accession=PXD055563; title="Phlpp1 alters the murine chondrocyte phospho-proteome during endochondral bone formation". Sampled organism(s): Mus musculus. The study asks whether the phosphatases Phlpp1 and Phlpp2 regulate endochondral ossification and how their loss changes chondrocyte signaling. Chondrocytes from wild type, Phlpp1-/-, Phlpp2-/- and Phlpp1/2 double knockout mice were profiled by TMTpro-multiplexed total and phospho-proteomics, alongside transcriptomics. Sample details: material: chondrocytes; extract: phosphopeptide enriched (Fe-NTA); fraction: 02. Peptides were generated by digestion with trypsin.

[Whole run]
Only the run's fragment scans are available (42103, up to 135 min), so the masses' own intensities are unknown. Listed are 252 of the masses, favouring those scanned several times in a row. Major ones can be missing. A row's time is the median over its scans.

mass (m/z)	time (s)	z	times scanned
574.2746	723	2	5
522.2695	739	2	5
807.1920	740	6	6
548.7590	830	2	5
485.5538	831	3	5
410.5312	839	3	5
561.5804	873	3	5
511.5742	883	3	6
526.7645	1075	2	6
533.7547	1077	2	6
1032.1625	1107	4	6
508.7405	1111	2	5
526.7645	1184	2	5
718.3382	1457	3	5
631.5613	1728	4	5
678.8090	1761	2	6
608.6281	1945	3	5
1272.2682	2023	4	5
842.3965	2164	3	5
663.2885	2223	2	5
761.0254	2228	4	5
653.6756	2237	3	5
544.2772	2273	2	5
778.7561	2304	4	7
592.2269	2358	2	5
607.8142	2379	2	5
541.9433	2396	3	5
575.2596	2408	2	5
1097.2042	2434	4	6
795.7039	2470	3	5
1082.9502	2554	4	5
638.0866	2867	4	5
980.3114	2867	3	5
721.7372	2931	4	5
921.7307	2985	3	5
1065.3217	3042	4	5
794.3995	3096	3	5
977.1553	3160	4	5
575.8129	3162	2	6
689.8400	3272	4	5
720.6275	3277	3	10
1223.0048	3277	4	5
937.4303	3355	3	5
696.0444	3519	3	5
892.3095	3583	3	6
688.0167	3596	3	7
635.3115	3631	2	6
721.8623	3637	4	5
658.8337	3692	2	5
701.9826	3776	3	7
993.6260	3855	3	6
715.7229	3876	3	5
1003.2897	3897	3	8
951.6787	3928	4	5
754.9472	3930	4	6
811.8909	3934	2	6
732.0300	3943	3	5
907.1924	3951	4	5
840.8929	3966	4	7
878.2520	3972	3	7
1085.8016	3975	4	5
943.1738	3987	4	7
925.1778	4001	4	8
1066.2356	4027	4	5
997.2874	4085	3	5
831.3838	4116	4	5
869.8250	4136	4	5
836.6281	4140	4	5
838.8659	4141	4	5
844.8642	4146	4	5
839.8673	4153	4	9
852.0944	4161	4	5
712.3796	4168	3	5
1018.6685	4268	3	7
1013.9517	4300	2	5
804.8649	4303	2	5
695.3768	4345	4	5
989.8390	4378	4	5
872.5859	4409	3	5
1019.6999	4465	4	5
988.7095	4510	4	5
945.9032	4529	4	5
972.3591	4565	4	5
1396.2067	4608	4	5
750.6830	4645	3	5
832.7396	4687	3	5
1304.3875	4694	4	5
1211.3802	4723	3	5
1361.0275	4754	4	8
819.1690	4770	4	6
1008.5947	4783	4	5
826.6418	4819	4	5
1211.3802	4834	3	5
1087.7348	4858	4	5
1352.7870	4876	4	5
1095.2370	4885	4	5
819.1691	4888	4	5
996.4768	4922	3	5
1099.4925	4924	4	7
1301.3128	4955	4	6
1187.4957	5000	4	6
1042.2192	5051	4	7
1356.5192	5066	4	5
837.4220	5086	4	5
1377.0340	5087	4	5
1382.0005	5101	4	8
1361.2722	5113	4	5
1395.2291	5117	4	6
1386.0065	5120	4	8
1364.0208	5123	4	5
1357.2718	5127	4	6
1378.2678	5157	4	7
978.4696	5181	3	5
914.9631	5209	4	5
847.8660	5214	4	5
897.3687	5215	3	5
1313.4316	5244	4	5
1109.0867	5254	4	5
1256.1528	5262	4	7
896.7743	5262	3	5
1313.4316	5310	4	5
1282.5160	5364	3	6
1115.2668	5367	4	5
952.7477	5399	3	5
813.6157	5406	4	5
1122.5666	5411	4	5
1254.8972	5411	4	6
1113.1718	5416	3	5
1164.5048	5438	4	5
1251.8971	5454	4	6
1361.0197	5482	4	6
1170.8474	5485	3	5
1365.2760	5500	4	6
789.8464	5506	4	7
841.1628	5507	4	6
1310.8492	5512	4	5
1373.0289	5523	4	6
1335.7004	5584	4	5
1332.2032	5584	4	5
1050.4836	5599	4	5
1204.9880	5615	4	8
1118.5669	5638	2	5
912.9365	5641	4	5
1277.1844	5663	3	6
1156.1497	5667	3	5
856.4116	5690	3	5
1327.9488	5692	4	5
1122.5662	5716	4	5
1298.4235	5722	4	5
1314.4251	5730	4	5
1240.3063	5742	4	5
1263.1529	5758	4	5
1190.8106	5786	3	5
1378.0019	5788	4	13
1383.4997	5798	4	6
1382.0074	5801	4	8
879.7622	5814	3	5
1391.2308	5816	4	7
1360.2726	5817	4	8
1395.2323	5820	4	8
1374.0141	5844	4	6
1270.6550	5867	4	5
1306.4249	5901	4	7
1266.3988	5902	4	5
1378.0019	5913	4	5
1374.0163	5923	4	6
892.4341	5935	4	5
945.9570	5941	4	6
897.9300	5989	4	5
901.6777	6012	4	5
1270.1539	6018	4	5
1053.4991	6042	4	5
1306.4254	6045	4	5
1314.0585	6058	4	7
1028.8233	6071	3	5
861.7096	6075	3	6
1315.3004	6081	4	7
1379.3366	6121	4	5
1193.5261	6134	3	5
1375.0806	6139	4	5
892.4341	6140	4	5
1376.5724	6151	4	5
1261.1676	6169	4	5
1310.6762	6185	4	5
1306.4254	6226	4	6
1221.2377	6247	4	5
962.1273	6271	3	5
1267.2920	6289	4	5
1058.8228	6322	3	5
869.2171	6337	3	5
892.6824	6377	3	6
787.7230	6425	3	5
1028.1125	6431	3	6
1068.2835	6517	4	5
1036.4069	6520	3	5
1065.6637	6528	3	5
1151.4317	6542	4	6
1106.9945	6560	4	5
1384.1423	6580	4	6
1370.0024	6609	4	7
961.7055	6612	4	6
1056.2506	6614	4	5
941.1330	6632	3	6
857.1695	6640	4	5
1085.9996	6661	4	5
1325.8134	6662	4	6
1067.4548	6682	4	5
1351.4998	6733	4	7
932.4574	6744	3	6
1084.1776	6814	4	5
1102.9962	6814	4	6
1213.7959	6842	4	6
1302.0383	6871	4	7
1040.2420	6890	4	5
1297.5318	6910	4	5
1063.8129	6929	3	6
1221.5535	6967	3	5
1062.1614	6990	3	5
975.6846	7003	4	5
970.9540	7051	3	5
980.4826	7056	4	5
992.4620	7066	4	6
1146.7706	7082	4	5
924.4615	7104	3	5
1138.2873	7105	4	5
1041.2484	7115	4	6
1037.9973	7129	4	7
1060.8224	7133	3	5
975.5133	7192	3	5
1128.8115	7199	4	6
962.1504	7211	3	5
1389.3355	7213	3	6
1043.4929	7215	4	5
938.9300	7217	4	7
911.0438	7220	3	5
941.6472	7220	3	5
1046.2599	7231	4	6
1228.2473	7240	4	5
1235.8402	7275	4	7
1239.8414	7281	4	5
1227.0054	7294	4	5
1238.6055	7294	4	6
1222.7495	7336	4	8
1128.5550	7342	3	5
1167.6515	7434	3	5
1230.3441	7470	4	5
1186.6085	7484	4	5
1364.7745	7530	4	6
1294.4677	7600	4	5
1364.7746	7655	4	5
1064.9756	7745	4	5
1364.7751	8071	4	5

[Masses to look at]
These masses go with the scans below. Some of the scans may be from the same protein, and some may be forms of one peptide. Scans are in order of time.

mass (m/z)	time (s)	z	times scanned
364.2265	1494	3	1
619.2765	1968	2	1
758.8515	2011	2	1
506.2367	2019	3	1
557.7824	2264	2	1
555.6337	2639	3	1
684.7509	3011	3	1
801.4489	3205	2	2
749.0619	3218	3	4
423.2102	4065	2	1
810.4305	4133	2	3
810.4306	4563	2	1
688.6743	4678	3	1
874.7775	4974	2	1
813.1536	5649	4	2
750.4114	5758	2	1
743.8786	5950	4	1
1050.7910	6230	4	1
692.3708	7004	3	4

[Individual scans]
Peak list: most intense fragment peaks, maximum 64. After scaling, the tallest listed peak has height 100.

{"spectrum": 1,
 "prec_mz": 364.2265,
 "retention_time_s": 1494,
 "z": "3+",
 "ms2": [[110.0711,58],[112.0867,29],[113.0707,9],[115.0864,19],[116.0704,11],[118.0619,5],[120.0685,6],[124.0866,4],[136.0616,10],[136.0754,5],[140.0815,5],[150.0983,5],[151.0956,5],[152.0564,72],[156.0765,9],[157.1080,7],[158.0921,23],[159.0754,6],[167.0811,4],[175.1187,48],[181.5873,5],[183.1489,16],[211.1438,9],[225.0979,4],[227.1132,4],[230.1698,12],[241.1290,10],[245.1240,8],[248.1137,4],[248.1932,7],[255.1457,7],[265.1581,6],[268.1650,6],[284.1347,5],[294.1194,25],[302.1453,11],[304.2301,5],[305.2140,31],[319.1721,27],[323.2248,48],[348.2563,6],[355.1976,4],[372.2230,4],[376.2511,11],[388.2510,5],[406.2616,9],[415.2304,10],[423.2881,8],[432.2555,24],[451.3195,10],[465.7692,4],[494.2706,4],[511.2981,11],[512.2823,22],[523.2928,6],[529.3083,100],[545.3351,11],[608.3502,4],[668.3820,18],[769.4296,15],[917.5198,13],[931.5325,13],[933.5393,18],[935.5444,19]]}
Annotation: 529.3083 -> y5; 175.1187 -> y1; 305.2140 -> cleaved tag; 112.0867 -> imm(R-NH3); 319.1721 -> y3; 432.2555 -> y4; 158.0921 -> y1-NH3; 512.2823 -> y5-NH3; 668.3820 -> y6-NH3; 545.3351 -> b2-NH3; 511.2981 -> y5-H2O; 302.1453 -> y3-NH3; 415.2304 -> y4-NH3; 406.2616 -> b1; 245.1240 -> y2-NH3; 157.1080 -> y1-H2O; 268.1650 -> int PLG; 265.1581 -> y5++; 355.1976 -> int PLGS
Assignment: [TMTpro]-TRPLGSR 0.98

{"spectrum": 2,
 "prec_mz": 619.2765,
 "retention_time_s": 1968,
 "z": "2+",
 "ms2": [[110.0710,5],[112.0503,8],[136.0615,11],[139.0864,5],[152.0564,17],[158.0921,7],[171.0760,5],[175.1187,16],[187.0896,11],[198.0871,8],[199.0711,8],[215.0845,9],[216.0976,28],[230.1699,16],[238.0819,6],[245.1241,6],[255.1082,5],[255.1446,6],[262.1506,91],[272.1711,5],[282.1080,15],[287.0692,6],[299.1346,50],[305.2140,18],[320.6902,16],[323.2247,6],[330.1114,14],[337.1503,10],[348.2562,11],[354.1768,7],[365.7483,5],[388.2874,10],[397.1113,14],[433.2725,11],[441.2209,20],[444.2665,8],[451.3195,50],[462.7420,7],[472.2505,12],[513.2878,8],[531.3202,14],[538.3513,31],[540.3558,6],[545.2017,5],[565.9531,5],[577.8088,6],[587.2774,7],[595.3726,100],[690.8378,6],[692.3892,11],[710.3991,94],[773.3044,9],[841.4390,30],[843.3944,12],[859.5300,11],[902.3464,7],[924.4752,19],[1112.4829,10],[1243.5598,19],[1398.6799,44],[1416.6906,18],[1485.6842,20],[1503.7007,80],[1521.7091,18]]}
Annotation: 262.1506 -> y2; 305.2140 -> cleaved tag; 175.1187 -> y1; 158.0921 -> y1-NH3; 587.2774 -> prec-CH4SO++; 245.1241 -> y2-NH3
Assignment: [TMTpro]-M[Oxidation]S[Phospho]LEDSR 0.25

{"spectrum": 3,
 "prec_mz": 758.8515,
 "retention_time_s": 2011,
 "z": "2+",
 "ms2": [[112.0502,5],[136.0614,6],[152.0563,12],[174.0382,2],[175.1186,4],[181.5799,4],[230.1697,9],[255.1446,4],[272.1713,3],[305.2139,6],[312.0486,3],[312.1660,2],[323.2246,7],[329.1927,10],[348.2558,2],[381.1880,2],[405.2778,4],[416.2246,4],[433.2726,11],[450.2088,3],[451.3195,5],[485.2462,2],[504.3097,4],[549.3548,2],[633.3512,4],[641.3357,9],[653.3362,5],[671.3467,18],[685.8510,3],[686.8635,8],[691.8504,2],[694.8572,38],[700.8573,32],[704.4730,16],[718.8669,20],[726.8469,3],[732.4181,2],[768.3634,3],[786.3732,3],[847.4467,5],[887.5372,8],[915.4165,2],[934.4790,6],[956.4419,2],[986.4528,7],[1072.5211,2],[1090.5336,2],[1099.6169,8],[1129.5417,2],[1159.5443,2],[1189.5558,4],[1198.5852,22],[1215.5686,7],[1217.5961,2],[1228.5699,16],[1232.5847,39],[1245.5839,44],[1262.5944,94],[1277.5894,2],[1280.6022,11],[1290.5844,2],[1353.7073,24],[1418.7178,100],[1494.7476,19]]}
Annotation: 671.3467 -> y7-H3PO4; 433.2726 -> b1; 329.1927 -> y3; 986.4528 -> y10-H3PO4; 934.4790 -> b6; 305.2139 -> cleaved tag; 847.4467 -> b5; 175.1186 -> y1; 633.3512 -> b3; 504.3097 -> b2; 255.1446 -> y2-NH3; 405.2778 -> a1; 416.2246 -> y4; 272.1713 -> y2; 786.3732 -> y8-H3PO4; 1090.5336 -> b8-H3PO4; 915.4165 -> y9-H3PO4; 312.1660 -> y3-NH3; 485.2462 -> y5-H3PO4
Assignment: [TMTpro]-QAEDVSS[Phospho]SGPR 0.85

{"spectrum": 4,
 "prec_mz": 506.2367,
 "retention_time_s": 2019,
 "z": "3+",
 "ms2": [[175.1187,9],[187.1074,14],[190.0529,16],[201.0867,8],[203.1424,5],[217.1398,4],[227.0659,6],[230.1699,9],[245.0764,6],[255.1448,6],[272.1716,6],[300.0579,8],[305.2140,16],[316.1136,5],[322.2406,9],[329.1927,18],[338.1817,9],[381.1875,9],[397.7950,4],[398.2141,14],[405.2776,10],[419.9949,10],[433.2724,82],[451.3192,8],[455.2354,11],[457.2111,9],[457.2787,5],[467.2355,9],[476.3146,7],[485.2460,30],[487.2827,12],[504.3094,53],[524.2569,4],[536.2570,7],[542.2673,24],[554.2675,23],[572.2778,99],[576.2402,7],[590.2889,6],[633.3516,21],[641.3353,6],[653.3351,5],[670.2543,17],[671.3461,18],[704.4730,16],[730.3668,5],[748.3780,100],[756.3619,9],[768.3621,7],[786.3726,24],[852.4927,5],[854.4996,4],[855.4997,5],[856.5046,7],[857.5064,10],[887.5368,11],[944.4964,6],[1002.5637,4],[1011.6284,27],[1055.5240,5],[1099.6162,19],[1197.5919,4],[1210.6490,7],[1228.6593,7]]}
Same neutral mass as scan 3, at another charge and at about the same time. A modification may sit on another residue here, which would move the fragments between the two sites. Shared peaks include scan 3's b1, b2, b3, y1, y2 and y3.
Annotation: 748.3780 -> b4; 572.2778 -> y6-H3PO4; 433.2724 -> b1; 504.3094 -> b2; 485.2460 -> y5-H3PO4; 786.3726 -> y8-H3PO4; 633.3516 -> b3; 329.1927 -> y3; 671.3461 -> y7-H3PO4; 670.2543 -> y6; 305.2140 -> cleaved tag; 187.1074 -> int VS; 398.2141 -> y4-H3PO4; 487.2827 -> b2-NH3; 405.2776 -> a1; 175.1187 -> y1; 201.0867 -> int AE; 476.3146 -> a2; 227.0659 -> int ED-H2O; 255.1448 -> y2-NH3; 272.1716 -> y2; 245.0764 -> int ED; 316.1136 -> int AED; 730.3668 -> b4-H2O
Assignment: [TMTpro]-QAEDVSSS[Phospho]GPR 0.90; else [TMTpro]-QAEDVSS[Phospho]SGPR 0.05

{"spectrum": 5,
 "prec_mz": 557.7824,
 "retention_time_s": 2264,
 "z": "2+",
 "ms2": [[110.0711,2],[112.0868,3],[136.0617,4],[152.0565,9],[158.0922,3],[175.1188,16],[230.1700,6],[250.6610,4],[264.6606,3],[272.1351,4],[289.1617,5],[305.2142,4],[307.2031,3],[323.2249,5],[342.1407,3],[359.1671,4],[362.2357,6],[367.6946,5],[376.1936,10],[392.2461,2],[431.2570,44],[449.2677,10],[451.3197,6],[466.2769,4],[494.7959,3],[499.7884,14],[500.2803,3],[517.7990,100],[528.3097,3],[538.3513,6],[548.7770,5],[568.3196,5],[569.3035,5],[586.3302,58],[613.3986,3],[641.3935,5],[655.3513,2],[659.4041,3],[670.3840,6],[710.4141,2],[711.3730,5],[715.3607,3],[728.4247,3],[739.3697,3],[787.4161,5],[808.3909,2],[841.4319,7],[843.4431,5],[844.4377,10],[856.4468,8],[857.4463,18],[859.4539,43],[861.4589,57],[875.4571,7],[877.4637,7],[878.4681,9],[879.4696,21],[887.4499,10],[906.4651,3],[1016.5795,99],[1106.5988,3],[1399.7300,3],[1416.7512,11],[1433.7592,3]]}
Annotation: 586.3302 -> y5; 431.2570 -> b2-H3PO4; 175.1188 -> y1; 376.1936 -> y3; 362.2357 -> b1; 641.3935 -> b4-H3PO4; 289.1617 -> y2; 569.3035 -> y5-NH3; 568.3196 -> y5-H2O; 548.7770 -> prec-H2O++; 711.3730 -> a4; 305.2142 -> cleaved tag; 272.1351 -> y2-NH3; 359.1671 -> y3-NH3; 528.3097 -> b3-H3PO4; 158.0922 -> y1-NH3; 739.3697 -> b4; 728.4247 -> b5-H3PO4; 112.0868 -> imm(R-NH3); 655.3513 -> y6-H3PO4; 808.3909 -> b5-H2O
Assignment: [TMTpro]-GS[Phospho]PLSNR 0.99

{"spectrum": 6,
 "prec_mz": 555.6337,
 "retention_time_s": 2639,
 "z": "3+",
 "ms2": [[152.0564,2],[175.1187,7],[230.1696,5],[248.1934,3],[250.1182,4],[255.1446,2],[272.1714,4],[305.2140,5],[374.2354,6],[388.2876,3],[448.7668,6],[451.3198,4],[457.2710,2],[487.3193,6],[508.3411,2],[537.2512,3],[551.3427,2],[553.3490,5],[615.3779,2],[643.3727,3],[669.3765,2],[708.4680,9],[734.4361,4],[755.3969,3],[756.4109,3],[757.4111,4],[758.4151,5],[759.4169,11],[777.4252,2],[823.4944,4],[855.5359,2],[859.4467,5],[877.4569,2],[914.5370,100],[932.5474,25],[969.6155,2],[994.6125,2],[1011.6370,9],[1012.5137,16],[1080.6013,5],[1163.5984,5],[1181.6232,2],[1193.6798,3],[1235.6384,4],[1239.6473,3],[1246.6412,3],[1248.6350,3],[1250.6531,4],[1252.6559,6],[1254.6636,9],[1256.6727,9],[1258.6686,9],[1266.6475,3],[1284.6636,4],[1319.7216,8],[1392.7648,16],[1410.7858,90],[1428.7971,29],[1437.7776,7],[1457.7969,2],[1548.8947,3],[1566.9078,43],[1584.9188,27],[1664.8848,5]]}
Annotation: 708.4680 -> y3; 175.1187 -> y1; 487.3193 -> b2-H3PO4; 305.2140 -> cleaved tag; 859.4467 -> b5-H3PO4; 1664.8848 -> prec; 1080.6013 -> y6; 823.4944 -> y4; 1193.6798 -> y7; 615.3779 -> b3-H3PO4
Assignment: [TMTpro]-S[Phospho]IQEDTK[TMTpro]R 0.90

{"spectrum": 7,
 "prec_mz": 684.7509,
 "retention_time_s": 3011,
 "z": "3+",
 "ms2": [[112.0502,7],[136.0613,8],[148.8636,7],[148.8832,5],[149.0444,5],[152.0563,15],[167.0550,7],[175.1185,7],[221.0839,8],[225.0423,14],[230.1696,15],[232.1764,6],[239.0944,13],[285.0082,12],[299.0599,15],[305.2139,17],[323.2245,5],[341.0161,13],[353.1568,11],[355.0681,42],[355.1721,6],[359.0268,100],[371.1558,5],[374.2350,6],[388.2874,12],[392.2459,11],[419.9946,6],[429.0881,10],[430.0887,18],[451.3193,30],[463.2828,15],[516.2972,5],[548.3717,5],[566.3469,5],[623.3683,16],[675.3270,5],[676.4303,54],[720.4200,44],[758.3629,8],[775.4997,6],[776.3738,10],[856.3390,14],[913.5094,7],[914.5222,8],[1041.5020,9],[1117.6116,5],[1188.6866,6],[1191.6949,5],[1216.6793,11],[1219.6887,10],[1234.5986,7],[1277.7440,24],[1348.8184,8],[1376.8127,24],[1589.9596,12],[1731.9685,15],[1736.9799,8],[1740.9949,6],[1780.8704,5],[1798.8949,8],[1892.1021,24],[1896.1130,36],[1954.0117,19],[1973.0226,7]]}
Annotation: 676.4303 -> y3; 451.3193 -> y1; 1376.8127 -> b9; 1277.7440 -> b8; 305.2139 -> cleaved tag; 463.2828 -> b2; 1589.9596 -> y10; 392.2459 -> b1; 1348.8184 -> a9; 775.4997 -> y4
Assignment: [TMTpro]-SAPGGGNK[TMTpro]VPQK[TMTpro] 0.90

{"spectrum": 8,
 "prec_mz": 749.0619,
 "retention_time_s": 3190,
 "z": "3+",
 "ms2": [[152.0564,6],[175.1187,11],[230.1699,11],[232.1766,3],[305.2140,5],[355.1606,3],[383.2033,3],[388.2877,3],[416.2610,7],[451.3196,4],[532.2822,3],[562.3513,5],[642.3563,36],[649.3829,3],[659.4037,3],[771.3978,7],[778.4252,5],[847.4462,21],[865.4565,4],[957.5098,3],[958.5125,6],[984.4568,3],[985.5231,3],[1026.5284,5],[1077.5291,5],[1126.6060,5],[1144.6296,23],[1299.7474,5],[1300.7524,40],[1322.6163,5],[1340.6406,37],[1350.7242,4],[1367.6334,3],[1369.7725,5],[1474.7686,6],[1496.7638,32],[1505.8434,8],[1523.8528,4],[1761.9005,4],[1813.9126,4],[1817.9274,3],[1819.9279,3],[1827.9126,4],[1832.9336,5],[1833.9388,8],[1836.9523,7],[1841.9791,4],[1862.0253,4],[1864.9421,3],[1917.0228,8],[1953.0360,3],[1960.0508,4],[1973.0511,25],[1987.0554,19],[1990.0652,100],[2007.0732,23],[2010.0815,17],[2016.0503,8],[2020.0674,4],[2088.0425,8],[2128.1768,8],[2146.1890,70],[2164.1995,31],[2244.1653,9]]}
Annotation: 1300.7524 -> y8; 642.3563 -> y5; 847.4462 -> b5-H3PO4; 175.1187 -> y1; 1505.8434 -> b8-H3PO4; 416.2610 -> y3; 771.3978 -> y6; 1474.7686 -> b7; 562.3513 -> b2; 305.2140 -> cleaved tag; 1369.7725 -> y9-H3PO4; 778.4252 -> b4; 649.3829 -> b3; 355.1606 -> int PEQ; 659.4037 -> int PK[TMTpro]E
Assignment: [Acetyl]-SK[TMTpro]SES[Phospho]PK[TMTpro]EPEQLR 0.99

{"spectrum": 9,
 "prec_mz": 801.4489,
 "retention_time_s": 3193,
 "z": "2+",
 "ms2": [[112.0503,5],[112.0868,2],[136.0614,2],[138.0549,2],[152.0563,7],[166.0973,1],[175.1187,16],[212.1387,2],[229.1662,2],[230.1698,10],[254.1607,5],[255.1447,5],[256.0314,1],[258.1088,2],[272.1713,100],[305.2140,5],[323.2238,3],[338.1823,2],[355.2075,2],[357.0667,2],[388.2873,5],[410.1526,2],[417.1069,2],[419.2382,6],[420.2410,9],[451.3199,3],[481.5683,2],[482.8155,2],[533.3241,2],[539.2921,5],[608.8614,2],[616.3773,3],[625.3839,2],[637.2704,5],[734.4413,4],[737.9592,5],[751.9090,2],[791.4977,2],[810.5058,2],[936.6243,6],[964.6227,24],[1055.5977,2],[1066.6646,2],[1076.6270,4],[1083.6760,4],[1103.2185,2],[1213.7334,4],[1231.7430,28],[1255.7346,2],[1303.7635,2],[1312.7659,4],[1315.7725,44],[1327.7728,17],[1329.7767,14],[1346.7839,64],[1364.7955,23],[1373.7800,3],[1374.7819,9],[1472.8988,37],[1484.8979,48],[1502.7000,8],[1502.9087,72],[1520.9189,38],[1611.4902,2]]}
Annotation: 272.1713 -> y2; 175.1187 -> y1; 420.2410 -> b1; 305.2140 -> cleaved tag; 637.2704 -> y5; 255.1447 -> y2-NH3; 539.2921 -> y5-H3PO4; 254.1607 -> y2-H2O; 533.3241 -> b2; 355.2075 -> y3-H3PO4; 112.0868 -> imm(R-NH3)
Assignment: [TMTpro]-DLK[TMTpro]PST[Phospho]PR 0.95

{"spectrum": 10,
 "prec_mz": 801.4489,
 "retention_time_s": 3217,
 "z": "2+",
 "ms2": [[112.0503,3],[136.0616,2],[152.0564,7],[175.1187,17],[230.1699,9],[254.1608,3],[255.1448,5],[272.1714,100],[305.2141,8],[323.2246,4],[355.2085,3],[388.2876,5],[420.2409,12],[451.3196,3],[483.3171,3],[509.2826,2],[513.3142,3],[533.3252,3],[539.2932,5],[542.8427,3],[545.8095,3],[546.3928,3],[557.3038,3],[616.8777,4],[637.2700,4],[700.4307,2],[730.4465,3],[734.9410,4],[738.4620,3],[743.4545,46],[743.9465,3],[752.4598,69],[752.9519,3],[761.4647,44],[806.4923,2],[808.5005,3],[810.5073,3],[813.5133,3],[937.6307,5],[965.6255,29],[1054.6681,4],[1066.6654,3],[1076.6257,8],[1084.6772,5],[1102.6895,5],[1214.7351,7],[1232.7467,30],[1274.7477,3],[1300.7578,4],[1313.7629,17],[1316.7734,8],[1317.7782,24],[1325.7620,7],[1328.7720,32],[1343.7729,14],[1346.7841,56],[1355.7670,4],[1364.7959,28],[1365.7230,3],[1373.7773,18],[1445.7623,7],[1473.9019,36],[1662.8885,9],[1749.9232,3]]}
Same precursor as scan 9 and at about the same time. Shared peaks include scan 9's b1, b2, y1, y2 and y5.
Annotation: 272.1714 -> y2; 752.4598 -> prec-H3PO4++; 1232.7467 -> b6-H3PO4; 965.6255 -> b3; 175.1187 -> y1; 420.2409 -> b1; 305.2141 -> cleaved tag; 539.2932 -> y5-H3PO4; 1084.6772 -> y7-H3PO4; 255.1448 -> y2-NH3; 937.6307 -> a3; 637.2700 -> y5; 616.8777 -> b6-H3PO4++; 254.1608 -> y2-H2O; 355.2085 -> y3-H3PO4; 533.3252 -> b2; 542.8427 -> y7-H3PO4++
Assignment: [TMTpro]-DLK[TMTpro]PST[Phospho]PR 0.98

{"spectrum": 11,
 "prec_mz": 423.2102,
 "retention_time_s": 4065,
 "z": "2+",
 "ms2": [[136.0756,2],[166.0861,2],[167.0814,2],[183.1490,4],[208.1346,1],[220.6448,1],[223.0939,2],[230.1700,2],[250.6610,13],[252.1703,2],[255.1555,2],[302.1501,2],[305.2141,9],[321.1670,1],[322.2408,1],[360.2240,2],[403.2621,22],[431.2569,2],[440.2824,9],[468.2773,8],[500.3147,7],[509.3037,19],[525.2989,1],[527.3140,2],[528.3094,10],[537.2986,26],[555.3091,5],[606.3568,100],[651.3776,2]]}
Annotation: no assignments
Assignment: unidentified

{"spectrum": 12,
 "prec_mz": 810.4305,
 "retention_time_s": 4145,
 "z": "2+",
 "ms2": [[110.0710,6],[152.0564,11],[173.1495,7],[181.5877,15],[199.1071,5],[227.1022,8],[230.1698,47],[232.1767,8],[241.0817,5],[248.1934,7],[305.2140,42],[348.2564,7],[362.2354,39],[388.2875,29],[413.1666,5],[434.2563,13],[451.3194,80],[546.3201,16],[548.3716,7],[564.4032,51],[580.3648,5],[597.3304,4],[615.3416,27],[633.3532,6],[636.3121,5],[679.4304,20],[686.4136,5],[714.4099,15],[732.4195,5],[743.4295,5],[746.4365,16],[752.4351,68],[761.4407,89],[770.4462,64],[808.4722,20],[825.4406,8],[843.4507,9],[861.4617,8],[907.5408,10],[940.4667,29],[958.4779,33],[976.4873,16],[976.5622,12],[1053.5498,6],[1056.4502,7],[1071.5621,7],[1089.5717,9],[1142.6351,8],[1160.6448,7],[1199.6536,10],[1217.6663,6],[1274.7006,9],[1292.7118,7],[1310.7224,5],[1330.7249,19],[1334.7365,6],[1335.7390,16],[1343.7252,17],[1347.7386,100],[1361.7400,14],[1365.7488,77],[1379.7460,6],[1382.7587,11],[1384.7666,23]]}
Annotation: 761.4407 -> prec-H3PO4++; 451.3194 -> y1; 564.4032 -> y2; 305.2140 -> cleaved tag; 362.2354 -> b1; 958.4779 -> b7-H3PO4; 615.3416 -> b4-H3PO4; 679.4304 -> y3; 808.4722 -> y4; 546.3201 -> b3; 714.4099 -> b5-H3PO4; 976.5622 -> y6-H3PO4; 907.5408 -> y5; 843.4507 -> b6-H3PO4; 1160.6448 -> y8-H3PO4; 1071.5621 -> b8-H3PO4; 1056.4502 -> b7
Assignment: [TMTpro]-GPSS[Phospho]VEDIK[TMTpro] 0.99

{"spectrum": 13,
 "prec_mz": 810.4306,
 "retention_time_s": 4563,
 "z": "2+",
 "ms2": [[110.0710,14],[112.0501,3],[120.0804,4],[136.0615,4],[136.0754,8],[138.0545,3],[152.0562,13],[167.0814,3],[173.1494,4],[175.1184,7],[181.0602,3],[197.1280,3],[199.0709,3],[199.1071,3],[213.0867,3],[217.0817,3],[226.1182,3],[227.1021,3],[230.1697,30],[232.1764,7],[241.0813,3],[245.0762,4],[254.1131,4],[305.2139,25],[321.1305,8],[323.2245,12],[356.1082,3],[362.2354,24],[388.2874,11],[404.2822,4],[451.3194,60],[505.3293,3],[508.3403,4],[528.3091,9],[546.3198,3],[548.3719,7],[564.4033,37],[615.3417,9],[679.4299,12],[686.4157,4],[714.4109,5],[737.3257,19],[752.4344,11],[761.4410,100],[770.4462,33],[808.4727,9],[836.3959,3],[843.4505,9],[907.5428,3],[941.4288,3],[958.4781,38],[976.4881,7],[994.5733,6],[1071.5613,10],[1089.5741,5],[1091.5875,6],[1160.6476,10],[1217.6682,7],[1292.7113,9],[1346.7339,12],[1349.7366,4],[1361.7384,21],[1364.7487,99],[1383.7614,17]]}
Same precursor as scan 12, but 7 min later. A modification may sit on another residue here, which would move the fragments between the two sites. The peaks in common include that scan's b1, y1, y2, y3, y4 and y5.
Annotation: 761.4410 -> prec-H3PO4++; 451.3194 -> y1; 958.4781 -> b7-H3PO4; 564.4033 -> y2; 305.2139 -> cleaved tag; 362.2354 -> b1; 679.4299 -> y3; 1160.6476 -> y8-H3PO4; 1071.5613 -> b8-H3PO4; 615.3417 -> b4-H3PO4; 528.3091 -> b3-H3PO4; 808.4727 -> y4; 843.4505 -> b6-H3PO4; 994.5733 -> y6; 714.4109 -> b5-H3PO4; 245.0762 -> int ED; 907.5428 -> y5; 941.4288 -> b6; 217.0817 -> int ED-CO
Assignment: [TMTpro]-GPS[Phospho]SVEDIK[TMTpro] 0.65; else [TMTpro]-GPSS[Phospho]VEDIK[TMTpro] 0.35

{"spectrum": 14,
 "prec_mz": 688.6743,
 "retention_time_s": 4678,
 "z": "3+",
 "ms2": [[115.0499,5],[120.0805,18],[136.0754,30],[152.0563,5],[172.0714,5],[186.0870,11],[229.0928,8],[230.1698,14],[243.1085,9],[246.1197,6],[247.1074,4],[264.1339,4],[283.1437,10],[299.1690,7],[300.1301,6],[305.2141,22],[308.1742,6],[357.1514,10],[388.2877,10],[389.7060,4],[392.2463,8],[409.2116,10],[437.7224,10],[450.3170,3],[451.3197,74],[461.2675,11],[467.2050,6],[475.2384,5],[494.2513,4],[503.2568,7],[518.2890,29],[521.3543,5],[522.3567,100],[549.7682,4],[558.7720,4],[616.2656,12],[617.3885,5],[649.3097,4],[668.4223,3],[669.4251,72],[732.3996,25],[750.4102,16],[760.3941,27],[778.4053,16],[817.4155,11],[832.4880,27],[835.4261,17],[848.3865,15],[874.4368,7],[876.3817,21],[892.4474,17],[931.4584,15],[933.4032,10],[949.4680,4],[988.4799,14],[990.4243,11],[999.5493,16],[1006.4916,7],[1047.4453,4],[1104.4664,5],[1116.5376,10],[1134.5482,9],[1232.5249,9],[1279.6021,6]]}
Annotation: 522.3567 -> y2; 451.3197 -> y1; 669.4251 -> y3; 136.0754 -> imm(Y); 518.2890 -> b3-H3PO4; 832.4880 -> y4; 305.2141 -> cleaved tag; 876.3817 -> b5; 120.0805 -> imm(F); 835.4261 -> b6-H3PO4; 892.4474 -> b7-H3PO4; 778.4053 -> b5-H3PO4; 848.3865 -> a5; 616.2656 -> b3; 461.2675 -> b2-H3PO4; 186.0870 -> int GQ; 990.4243 -> b7; 933.4032 -> b6; 1232.5249 -> b10; 1134.5482 -> b10-H3PO4; 243.1085 -> int GGQ; 229.0928 -> int GGGG; 392.2463 -> b1; 1006.4916 -> b9-H3PO4; 300.1301 -> int GGGQ; 172.0714 -> int GGG; 115.0499 -> int GG; 1104.4664 -> b9; 949.4680 -> b8-H3PO4; 1047.4453 -> b8
Assignment: [TMTpro]-SS[Phospho]GPYGGGGQYFAK[TMTpro] 0.90; else [TMTpro]-S[Phospho]SGPYGGGGQYFAK[TMTpro] 0.10

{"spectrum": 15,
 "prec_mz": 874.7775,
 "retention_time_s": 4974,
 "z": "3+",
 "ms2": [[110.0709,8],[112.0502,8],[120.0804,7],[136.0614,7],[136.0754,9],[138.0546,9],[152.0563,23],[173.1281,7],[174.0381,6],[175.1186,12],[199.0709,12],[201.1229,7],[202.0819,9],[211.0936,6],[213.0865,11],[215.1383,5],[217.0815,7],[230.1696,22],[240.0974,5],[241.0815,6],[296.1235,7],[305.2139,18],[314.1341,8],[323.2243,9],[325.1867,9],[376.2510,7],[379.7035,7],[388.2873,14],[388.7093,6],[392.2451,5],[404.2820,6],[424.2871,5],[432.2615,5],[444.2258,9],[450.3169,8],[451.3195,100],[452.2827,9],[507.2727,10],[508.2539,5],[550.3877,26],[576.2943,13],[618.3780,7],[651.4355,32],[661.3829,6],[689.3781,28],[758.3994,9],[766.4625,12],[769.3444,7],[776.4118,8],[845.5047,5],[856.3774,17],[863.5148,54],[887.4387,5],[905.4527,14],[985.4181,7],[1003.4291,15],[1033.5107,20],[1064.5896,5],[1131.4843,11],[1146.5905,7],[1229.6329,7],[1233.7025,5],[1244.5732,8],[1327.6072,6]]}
Annotation: 451.3195 -> y1; 863.5148 -> y5; 651.4355 -> y3; 689.3781 -> b4-H2O; 550.3877 -> y2; 1033.5107 -> b7-H2O; 305.2139 -> cleaved tag; 905.4527 -> b6-H2O; 576.2943 -> b3-H2O; 766.4625 -> y4; 199.0709 -> int SE-H2O; 213.0865 -> int PD; 507.2727 -> b2; 202.0819 -> int NS; 776.4118 -> b5-H2O; 314.1341 -> int PDT; 1146.5905 -> b8-H2O; 173.1281 -> int SL-CO; 217.0815 -> int SE; 201.1229 -> int SL; 296.1235 -> int PDT-H2O; 1327.6072 -> b9-H2O; 1064.5896 -> y7; 845.5047 -> y5-H2O; 392.2451 -> b1; 432.2615 -> y5++
Assignment: [TMTpro]-SN[Deamidated]SLSEQLT[Phospho]VNSNPDTVK[TMTpro] 0.80

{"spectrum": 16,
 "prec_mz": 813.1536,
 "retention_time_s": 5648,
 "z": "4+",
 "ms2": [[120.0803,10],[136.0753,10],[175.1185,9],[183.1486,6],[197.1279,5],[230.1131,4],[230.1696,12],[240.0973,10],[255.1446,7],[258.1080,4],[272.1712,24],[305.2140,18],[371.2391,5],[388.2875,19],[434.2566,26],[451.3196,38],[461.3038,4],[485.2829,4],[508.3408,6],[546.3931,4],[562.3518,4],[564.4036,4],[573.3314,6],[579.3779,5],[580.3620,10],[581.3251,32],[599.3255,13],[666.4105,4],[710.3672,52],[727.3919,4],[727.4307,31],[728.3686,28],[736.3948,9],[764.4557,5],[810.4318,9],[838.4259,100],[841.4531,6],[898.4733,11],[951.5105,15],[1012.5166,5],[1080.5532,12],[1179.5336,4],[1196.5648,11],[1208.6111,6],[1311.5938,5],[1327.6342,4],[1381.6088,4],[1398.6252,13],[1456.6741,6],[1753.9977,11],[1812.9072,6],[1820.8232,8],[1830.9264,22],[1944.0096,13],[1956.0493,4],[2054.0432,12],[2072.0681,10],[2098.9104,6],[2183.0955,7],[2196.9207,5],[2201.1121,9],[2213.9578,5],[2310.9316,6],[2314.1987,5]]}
Annotation: 838.4259 -> b4; 710.3672 -> b3; 581.3251 -> b2; 728.3686 -> y6; 434.2566 -> b1; 272.1712 -> y2; 1830.9264 -> y14-H3PO4; 305.2140 -> cleaved tag; 951.5105 -> b5; 599.3255 -> y5; 1944.0096 -> y15-H3PO4; 1398.6252 -> y13-H3PO4; 1080.5532 -> b6; 2054.0432 -> b12-NH3; 1196.5648 -> y11-H3PO4; 898.4733 -> y8; 1753.9977 -> b9; 120.0803 -> imm(F); 2072.0681 -> y16-H3PO4; 240.0973 -> int EQ-H2O; 810.4318 -> a4; 175.1185 -> y1; 2201.1121 -> y17-H3PO4; 255.1446 -> y2-NH3; 841.4531 -> y7; 1208.6111 -> b7; 1311.5938 -> y12-H3PO4; 2314.1987 -> y18-H3PO4; 371.2391 -> y3; 1012.5166 -> y9; 197.1279 -> int VP; 258.1080 -> int EQ; 546.3931 -> int LK[TMTpro]; 230.1131 -> int EQ-CO; 485.2829 -> y4; 1956.0493 -> b11
Assignment: [TMTpro]-EFEQIEQLK[TMTpro]SDDS[Phospho]NGIENNVPR 0.98

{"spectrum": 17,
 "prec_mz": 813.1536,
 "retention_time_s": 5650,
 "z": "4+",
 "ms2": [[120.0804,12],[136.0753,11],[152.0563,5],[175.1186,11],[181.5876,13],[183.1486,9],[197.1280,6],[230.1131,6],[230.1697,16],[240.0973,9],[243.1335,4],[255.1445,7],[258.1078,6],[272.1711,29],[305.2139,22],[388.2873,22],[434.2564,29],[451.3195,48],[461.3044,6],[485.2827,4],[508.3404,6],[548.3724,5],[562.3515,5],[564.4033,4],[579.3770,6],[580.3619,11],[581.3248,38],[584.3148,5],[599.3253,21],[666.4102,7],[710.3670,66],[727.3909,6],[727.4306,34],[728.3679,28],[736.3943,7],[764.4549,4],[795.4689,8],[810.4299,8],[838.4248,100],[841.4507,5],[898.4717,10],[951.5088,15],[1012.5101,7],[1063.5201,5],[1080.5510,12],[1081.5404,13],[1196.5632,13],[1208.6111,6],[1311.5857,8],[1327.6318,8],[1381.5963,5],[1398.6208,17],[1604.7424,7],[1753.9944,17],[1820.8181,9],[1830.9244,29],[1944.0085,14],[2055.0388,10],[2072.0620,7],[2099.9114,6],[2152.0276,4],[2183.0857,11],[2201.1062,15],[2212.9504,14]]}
The same precursor as scan 16 and at about the same time. The peaks in common include that scan's y1, y2, y4, y5, y6, y7, y8 and y9.
Annotation: 838.4248 -> b4; 710.3670 -> b3; 581.3248 -> b2; 1830.9244 -> y14-H3PO4; 272.1711 -> y2; 434.2564 -> b1; 728.3679 -> y6; 305.2139 -> cleaved tag; 599.3253 -> y5; 1753.9944 -> b9; 1398.6208 -> y13-H3PO4; 951.5088 -> b5; 2201.1062 -> y17-H3PO4; 1944.0085 -> y15-H3PO4; 1196.5632 -> y11-H3PO4; 1081.5404 -> y10-H3PO4; 120.0804 -> imm(F); 1080.5510 -> b6; 175.1186 -> y1; 898.4717 -> y8; 240.0973 -> int EQ-H2O; 1311.5857 -> y12-H3PO4; 810.4299 -> a4; 1012.5101 -> y9; 2072.0620 -> y16-H3PO4; 255.1445 -> y2-NH3; 258.1078 -> int EQ; 1208.6111 -> b7; 197.1280 -> int VP; 230.1131 -> int EQ-CO; 841.4507 -> y7; 1063.5201 -> b6-NH3; 485.2827 -> y4; 2152.0276 -> y16-H2O; 243.1335 -> int IE
Assignment: [TMTpro]-EFEQIEQLK[TMTpro]SDDS[Phospho]NGIENNVPR 0.99

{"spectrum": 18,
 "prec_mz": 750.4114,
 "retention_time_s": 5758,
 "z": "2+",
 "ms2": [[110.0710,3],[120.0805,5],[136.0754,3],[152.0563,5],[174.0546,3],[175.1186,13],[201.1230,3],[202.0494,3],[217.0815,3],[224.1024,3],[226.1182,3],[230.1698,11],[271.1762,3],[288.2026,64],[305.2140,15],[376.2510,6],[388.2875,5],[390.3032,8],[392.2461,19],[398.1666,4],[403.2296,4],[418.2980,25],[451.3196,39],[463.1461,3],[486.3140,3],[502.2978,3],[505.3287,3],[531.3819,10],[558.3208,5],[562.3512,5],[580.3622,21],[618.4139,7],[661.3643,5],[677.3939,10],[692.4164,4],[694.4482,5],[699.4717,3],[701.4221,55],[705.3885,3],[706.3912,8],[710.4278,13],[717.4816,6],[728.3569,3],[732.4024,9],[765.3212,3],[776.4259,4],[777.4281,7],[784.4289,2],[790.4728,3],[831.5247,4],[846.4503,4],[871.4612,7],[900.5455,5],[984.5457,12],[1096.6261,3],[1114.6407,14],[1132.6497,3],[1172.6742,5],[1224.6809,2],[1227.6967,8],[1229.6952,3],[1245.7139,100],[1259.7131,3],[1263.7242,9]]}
Annotation: 288.2026 -> y2; 701.4221 -> prec-H3PO4++; 418.2980 -> b1; 305.2140 -> cleaved tag; 1114.6407 -> b8-H3PO4; 175.1186 -> y1; 984.5457 -> y9-H3PO4; 531.3819 -> b2; 390.3032 -> a1; 618.4139 -> b3; 871.4612 -> y8-H3PO4; 717.4816 -> b4; 900.5455 -> b6-H3PO4; 831.5247 -> b5; 403.2296 -> y3; 765.3212 -> y6-H2O; 271.1762 -> y2-NH3; 699.4717 -> b4-H2O; 502.2978 -> y4; 784.4289 -> y7-H3PO4
Assignment: [TMTpro]-IISVNS[Phospho]VDLR 0.99

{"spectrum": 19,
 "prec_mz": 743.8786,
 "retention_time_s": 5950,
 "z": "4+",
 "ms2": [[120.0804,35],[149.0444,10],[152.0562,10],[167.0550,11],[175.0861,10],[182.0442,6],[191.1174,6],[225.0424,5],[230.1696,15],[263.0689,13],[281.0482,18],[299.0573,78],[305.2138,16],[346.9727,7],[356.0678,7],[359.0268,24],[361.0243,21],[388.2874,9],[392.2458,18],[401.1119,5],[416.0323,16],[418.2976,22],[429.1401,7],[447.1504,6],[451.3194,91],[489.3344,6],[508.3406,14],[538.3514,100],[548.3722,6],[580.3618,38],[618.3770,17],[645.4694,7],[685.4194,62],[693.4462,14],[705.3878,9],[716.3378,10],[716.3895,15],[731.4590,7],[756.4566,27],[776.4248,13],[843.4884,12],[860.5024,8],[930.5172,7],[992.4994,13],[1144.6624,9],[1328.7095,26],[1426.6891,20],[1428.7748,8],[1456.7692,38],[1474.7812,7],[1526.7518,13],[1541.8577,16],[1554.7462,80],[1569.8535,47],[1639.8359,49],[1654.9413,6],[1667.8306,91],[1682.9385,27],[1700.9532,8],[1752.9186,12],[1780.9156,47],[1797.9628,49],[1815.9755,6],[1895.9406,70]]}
Annotation: 538.3514 -> y2; 451.3194 -> y1; 1667.8306 -> b11; 1554.7462 -> b10; 1895.9406 -> b13; 685.4194 -> y3; 1797.9628 -> b13-H3PO4; 1639.8359 -> a11; 1569.8535 -> b11-H3PO4; 1780.9156 -> b12; 1456.7692 -> b10-H3PO4; 120.0804 -> imm(F); 1682.9385 -> b12-H3PO4; 756.4566 -> y4; 1328.7095 -> b9-H3PO4; 418.2976 -> b1; 1426.6891 -> b9; 618.3770 -> b3; 305.2138 -> cleaved tag; 1526.7518 -> a10; 263.0689 -> int DM[Oxidation]; 843.4884 -> y5; 1752.9186 -> a12; 1144.6624 -> b7; 860.5024 -> b5; 930.5172 -> y6; 731.4590 -> b4; 489.3344 -> b2
Assignment: [TMTpro]-LAELEQRS[Phospho]DQLLDM[Oxidation]SSAFSK[TMTpro] 0.99

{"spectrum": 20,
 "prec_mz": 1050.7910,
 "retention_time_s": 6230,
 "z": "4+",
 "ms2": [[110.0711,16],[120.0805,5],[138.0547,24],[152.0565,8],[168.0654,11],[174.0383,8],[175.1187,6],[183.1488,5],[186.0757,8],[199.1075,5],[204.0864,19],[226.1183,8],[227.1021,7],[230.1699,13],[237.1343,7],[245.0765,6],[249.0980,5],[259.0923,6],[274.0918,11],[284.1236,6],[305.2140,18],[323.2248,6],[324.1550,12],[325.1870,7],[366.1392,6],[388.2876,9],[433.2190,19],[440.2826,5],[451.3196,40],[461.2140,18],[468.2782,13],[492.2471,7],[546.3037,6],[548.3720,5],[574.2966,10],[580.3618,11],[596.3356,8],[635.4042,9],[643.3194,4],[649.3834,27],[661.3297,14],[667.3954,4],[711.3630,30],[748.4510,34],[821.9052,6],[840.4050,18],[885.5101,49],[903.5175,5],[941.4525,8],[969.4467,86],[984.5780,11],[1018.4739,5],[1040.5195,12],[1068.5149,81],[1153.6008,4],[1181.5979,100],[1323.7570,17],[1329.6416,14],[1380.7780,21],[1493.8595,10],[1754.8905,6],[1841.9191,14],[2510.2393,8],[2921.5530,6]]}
Annotation: 1181.5979 -> b7; 969.4467 -> b5; 1068.5149 -> b6; 885.5101 -> y5-H3PO4; 451.3196 -> y1; 748.4510 -> y4-H3PO4; 711.3630 -> b3; 649.3834 -> y3-H3PO4; 1380.7780 -> y10-H3PO4; 840.4050 -> b4; 461.2140 -> int PPEH; 305.2140 -> cleaved tag; 1323.7570 -> y9-H3PO4; 110.0711 -> imm(H); 1841.9191 -> b13; 661.3297 -> int PPEHIS; 468.2782 -> b1; 324.1550 -> int PPE; 1040.5195 -> a6; 984.5780 -> y6-H3PO4; 580.3618 -> y2; 574.2966 -> int PPEHI; 1493.8595 -> y11-H3PO4; 596.3356 -> b2; 2510.2393 -> b19; 941.4525 -> a5; 226.1183 -> int PQ; 325.1870 -> int PQV; 492.2471 -> y5++; 227.1021 -> int PE; 237.1343 -> int VH; 1754.8905 -> b12; 245.0765 -> int DE; 259.0923 -> int EE; 284.1236 -> int GPE; 2921.5530 -> y24-H3PO4; 440.2826 -> a1; 199.1075 -> int PE-CO; 1153.6008 -> a7
Assignment: [TMTpro]-YQDEEVLPPEHISPQVTNEVLGPELVHVS[Phospho]EK[TMTpro] 0.99

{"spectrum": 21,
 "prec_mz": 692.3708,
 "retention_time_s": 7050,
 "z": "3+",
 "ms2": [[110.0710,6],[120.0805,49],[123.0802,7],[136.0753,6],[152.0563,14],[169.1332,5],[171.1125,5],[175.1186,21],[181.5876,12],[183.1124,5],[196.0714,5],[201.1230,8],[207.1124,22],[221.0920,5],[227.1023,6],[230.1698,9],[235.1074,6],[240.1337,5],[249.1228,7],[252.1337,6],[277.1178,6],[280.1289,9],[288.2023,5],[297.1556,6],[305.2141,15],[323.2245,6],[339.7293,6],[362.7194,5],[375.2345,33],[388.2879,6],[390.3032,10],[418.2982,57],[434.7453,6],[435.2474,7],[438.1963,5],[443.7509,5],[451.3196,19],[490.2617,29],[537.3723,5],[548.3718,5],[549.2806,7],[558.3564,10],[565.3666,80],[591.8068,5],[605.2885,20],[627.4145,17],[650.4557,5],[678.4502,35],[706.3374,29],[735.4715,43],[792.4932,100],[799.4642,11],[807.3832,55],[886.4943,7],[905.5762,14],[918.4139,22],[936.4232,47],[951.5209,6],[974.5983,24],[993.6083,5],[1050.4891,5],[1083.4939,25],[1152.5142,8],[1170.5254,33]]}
Annotation: 792.4932 -> b5; 565.3666 -> b2; 418.2982 -> b1; 807.3832 -> y7; 120.0805 -> imm(F); 936.4232 -> y8; 735.4715 -> b4; 678.4502 -> b3; 375.2345 -> y3; 1170.5254 -> y10; 706.3374 -> y6; 490.2617 -> y4; 1083.4939 -> y9; 974.5983 -> b7-H2O; 918.4139 -> y8-H2O; 207.1124 -> int SF-CO; 175.1186 -> y1; 605.2885 -> y5; 305.2141 -> cleaved tag; 905.5762 -> b6; 390.3032 -> a1; 1152.5142 -> y10-H2O; 201.1230 -> int LS; 249.1228 -> int FE-CO; 235.1074 -> int SF; 277.1178 -> int FE; 650.4557 -> a3; 537.3723 -> a2; 288.2023 -> y2; 183.1124 -> int LS-H2O; 171.1125 -> int IG
Assignment: [TMTpro]-LFIGGLSFETTDDSLR 0.99

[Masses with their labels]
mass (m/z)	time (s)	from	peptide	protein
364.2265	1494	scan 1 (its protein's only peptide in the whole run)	[TMTpro]-TRPLGSR	Tpp2 (rests on one peptide)
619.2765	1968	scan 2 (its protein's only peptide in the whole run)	[TMTpro]-M[Oxidation]S[Phospho]LEDSR (only a guess)	Pdzph1, if the peptide is right (rests on one peptide)
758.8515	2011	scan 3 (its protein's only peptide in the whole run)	[TMTpro]-QAEDVSS[Phospho]SGPR	Fkbp15 (rests on one peptide)
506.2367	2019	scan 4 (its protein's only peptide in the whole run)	[TMTpro]-QAEDVSSS[Phospho]GPR (site uncertain)	Fkbp15 (rests on one peptide)
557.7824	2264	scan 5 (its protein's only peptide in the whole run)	[TMTpro]-GS[Phospho]PLSNR	Vrk3 (rests on one peptide)
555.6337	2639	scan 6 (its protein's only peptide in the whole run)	[TMTpro]-S[Phospho]IQEDTK[TMTpro]R	Ehbp1 (rests on one peptide)
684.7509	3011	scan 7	[TMTpro]-SAPGGGNK[TMTpro]VPQK[TMTpro]	Npm1
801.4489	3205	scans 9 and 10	[TMTpro]-DLK[TMTpro]PST[Phospho]PR	Npm1
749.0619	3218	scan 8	[Acetyl]-SK[TMTpro]SES[Phospho]PK[TMTpro]EPEQLR	Hnrnpa1
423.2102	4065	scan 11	unknown	-
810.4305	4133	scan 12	[TMTpro]-GPSS[Phospho]VEDIK[TMTpro]	Npm1
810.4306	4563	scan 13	[TMTpro]-GPS[Phospho]SVEDIK[TMTpro] (site uncertain)	Npm1
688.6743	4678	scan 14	[TMTpro]-SS[Phospho]GPYGGGGQYFAK[TMTpro] (site uncertain)	Hnrnpa1
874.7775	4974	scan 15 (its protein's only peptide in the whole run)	[TMTpro]-SN[Deamidated]SLSEQLT[Phospho]VNSNPDTVK[TMTpro] (uncertain)	Fkbp15, if the peptide is right (rests on one peptide)
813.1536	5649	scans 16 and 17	[TMTpro]-EFEQIEQLK[TMTpro]SDDS[Phospho]NGIENNVPR	Emb
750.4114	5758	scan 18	[TMTpro]-IISVNS[Phospho]VDLR	Dlg1 (or a close relative)
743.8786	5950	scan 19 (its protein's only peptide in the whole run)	[TMTpro]-LAELEQRS[Phospho]DQLLDM[Oxidation]SSAFSK[TMTpro]	Vamp5 (rests on one peptide)
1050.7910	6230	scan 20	[TMTpro]-YQDEEVLPPEHISPQVTNEVLGPELVHVS[Phospho]EK[TMTpro]	Dlg1 (or a close relative)
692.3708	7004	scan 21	[TMTpro]-LFIGGLSFETTDDSLR	Hnrnpa3

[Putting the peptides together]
- Scans 7, 9, 10, 12 and 13: 3 peptides of Nucleophosmin (Npm1, Q61937). These scans cover residues 143-154, 212-219 and 238-246 of its 292 residues.
- Scans 8 and 14: 2 peptides of Heterogeneous nuclear ribonucleoprotein A1 (Hnrnpa1, P49312). These scans cover residues 2-14 and 285-298 of its 320 residues.
- Scans 18 and 20: 2 peptides of Isoform 2 of Disks large homolog 1 (Dlg1, Q811D0-2). These scans cover residues 110-140 and 479-488 of its 893 residues. Each could also come from a close relative.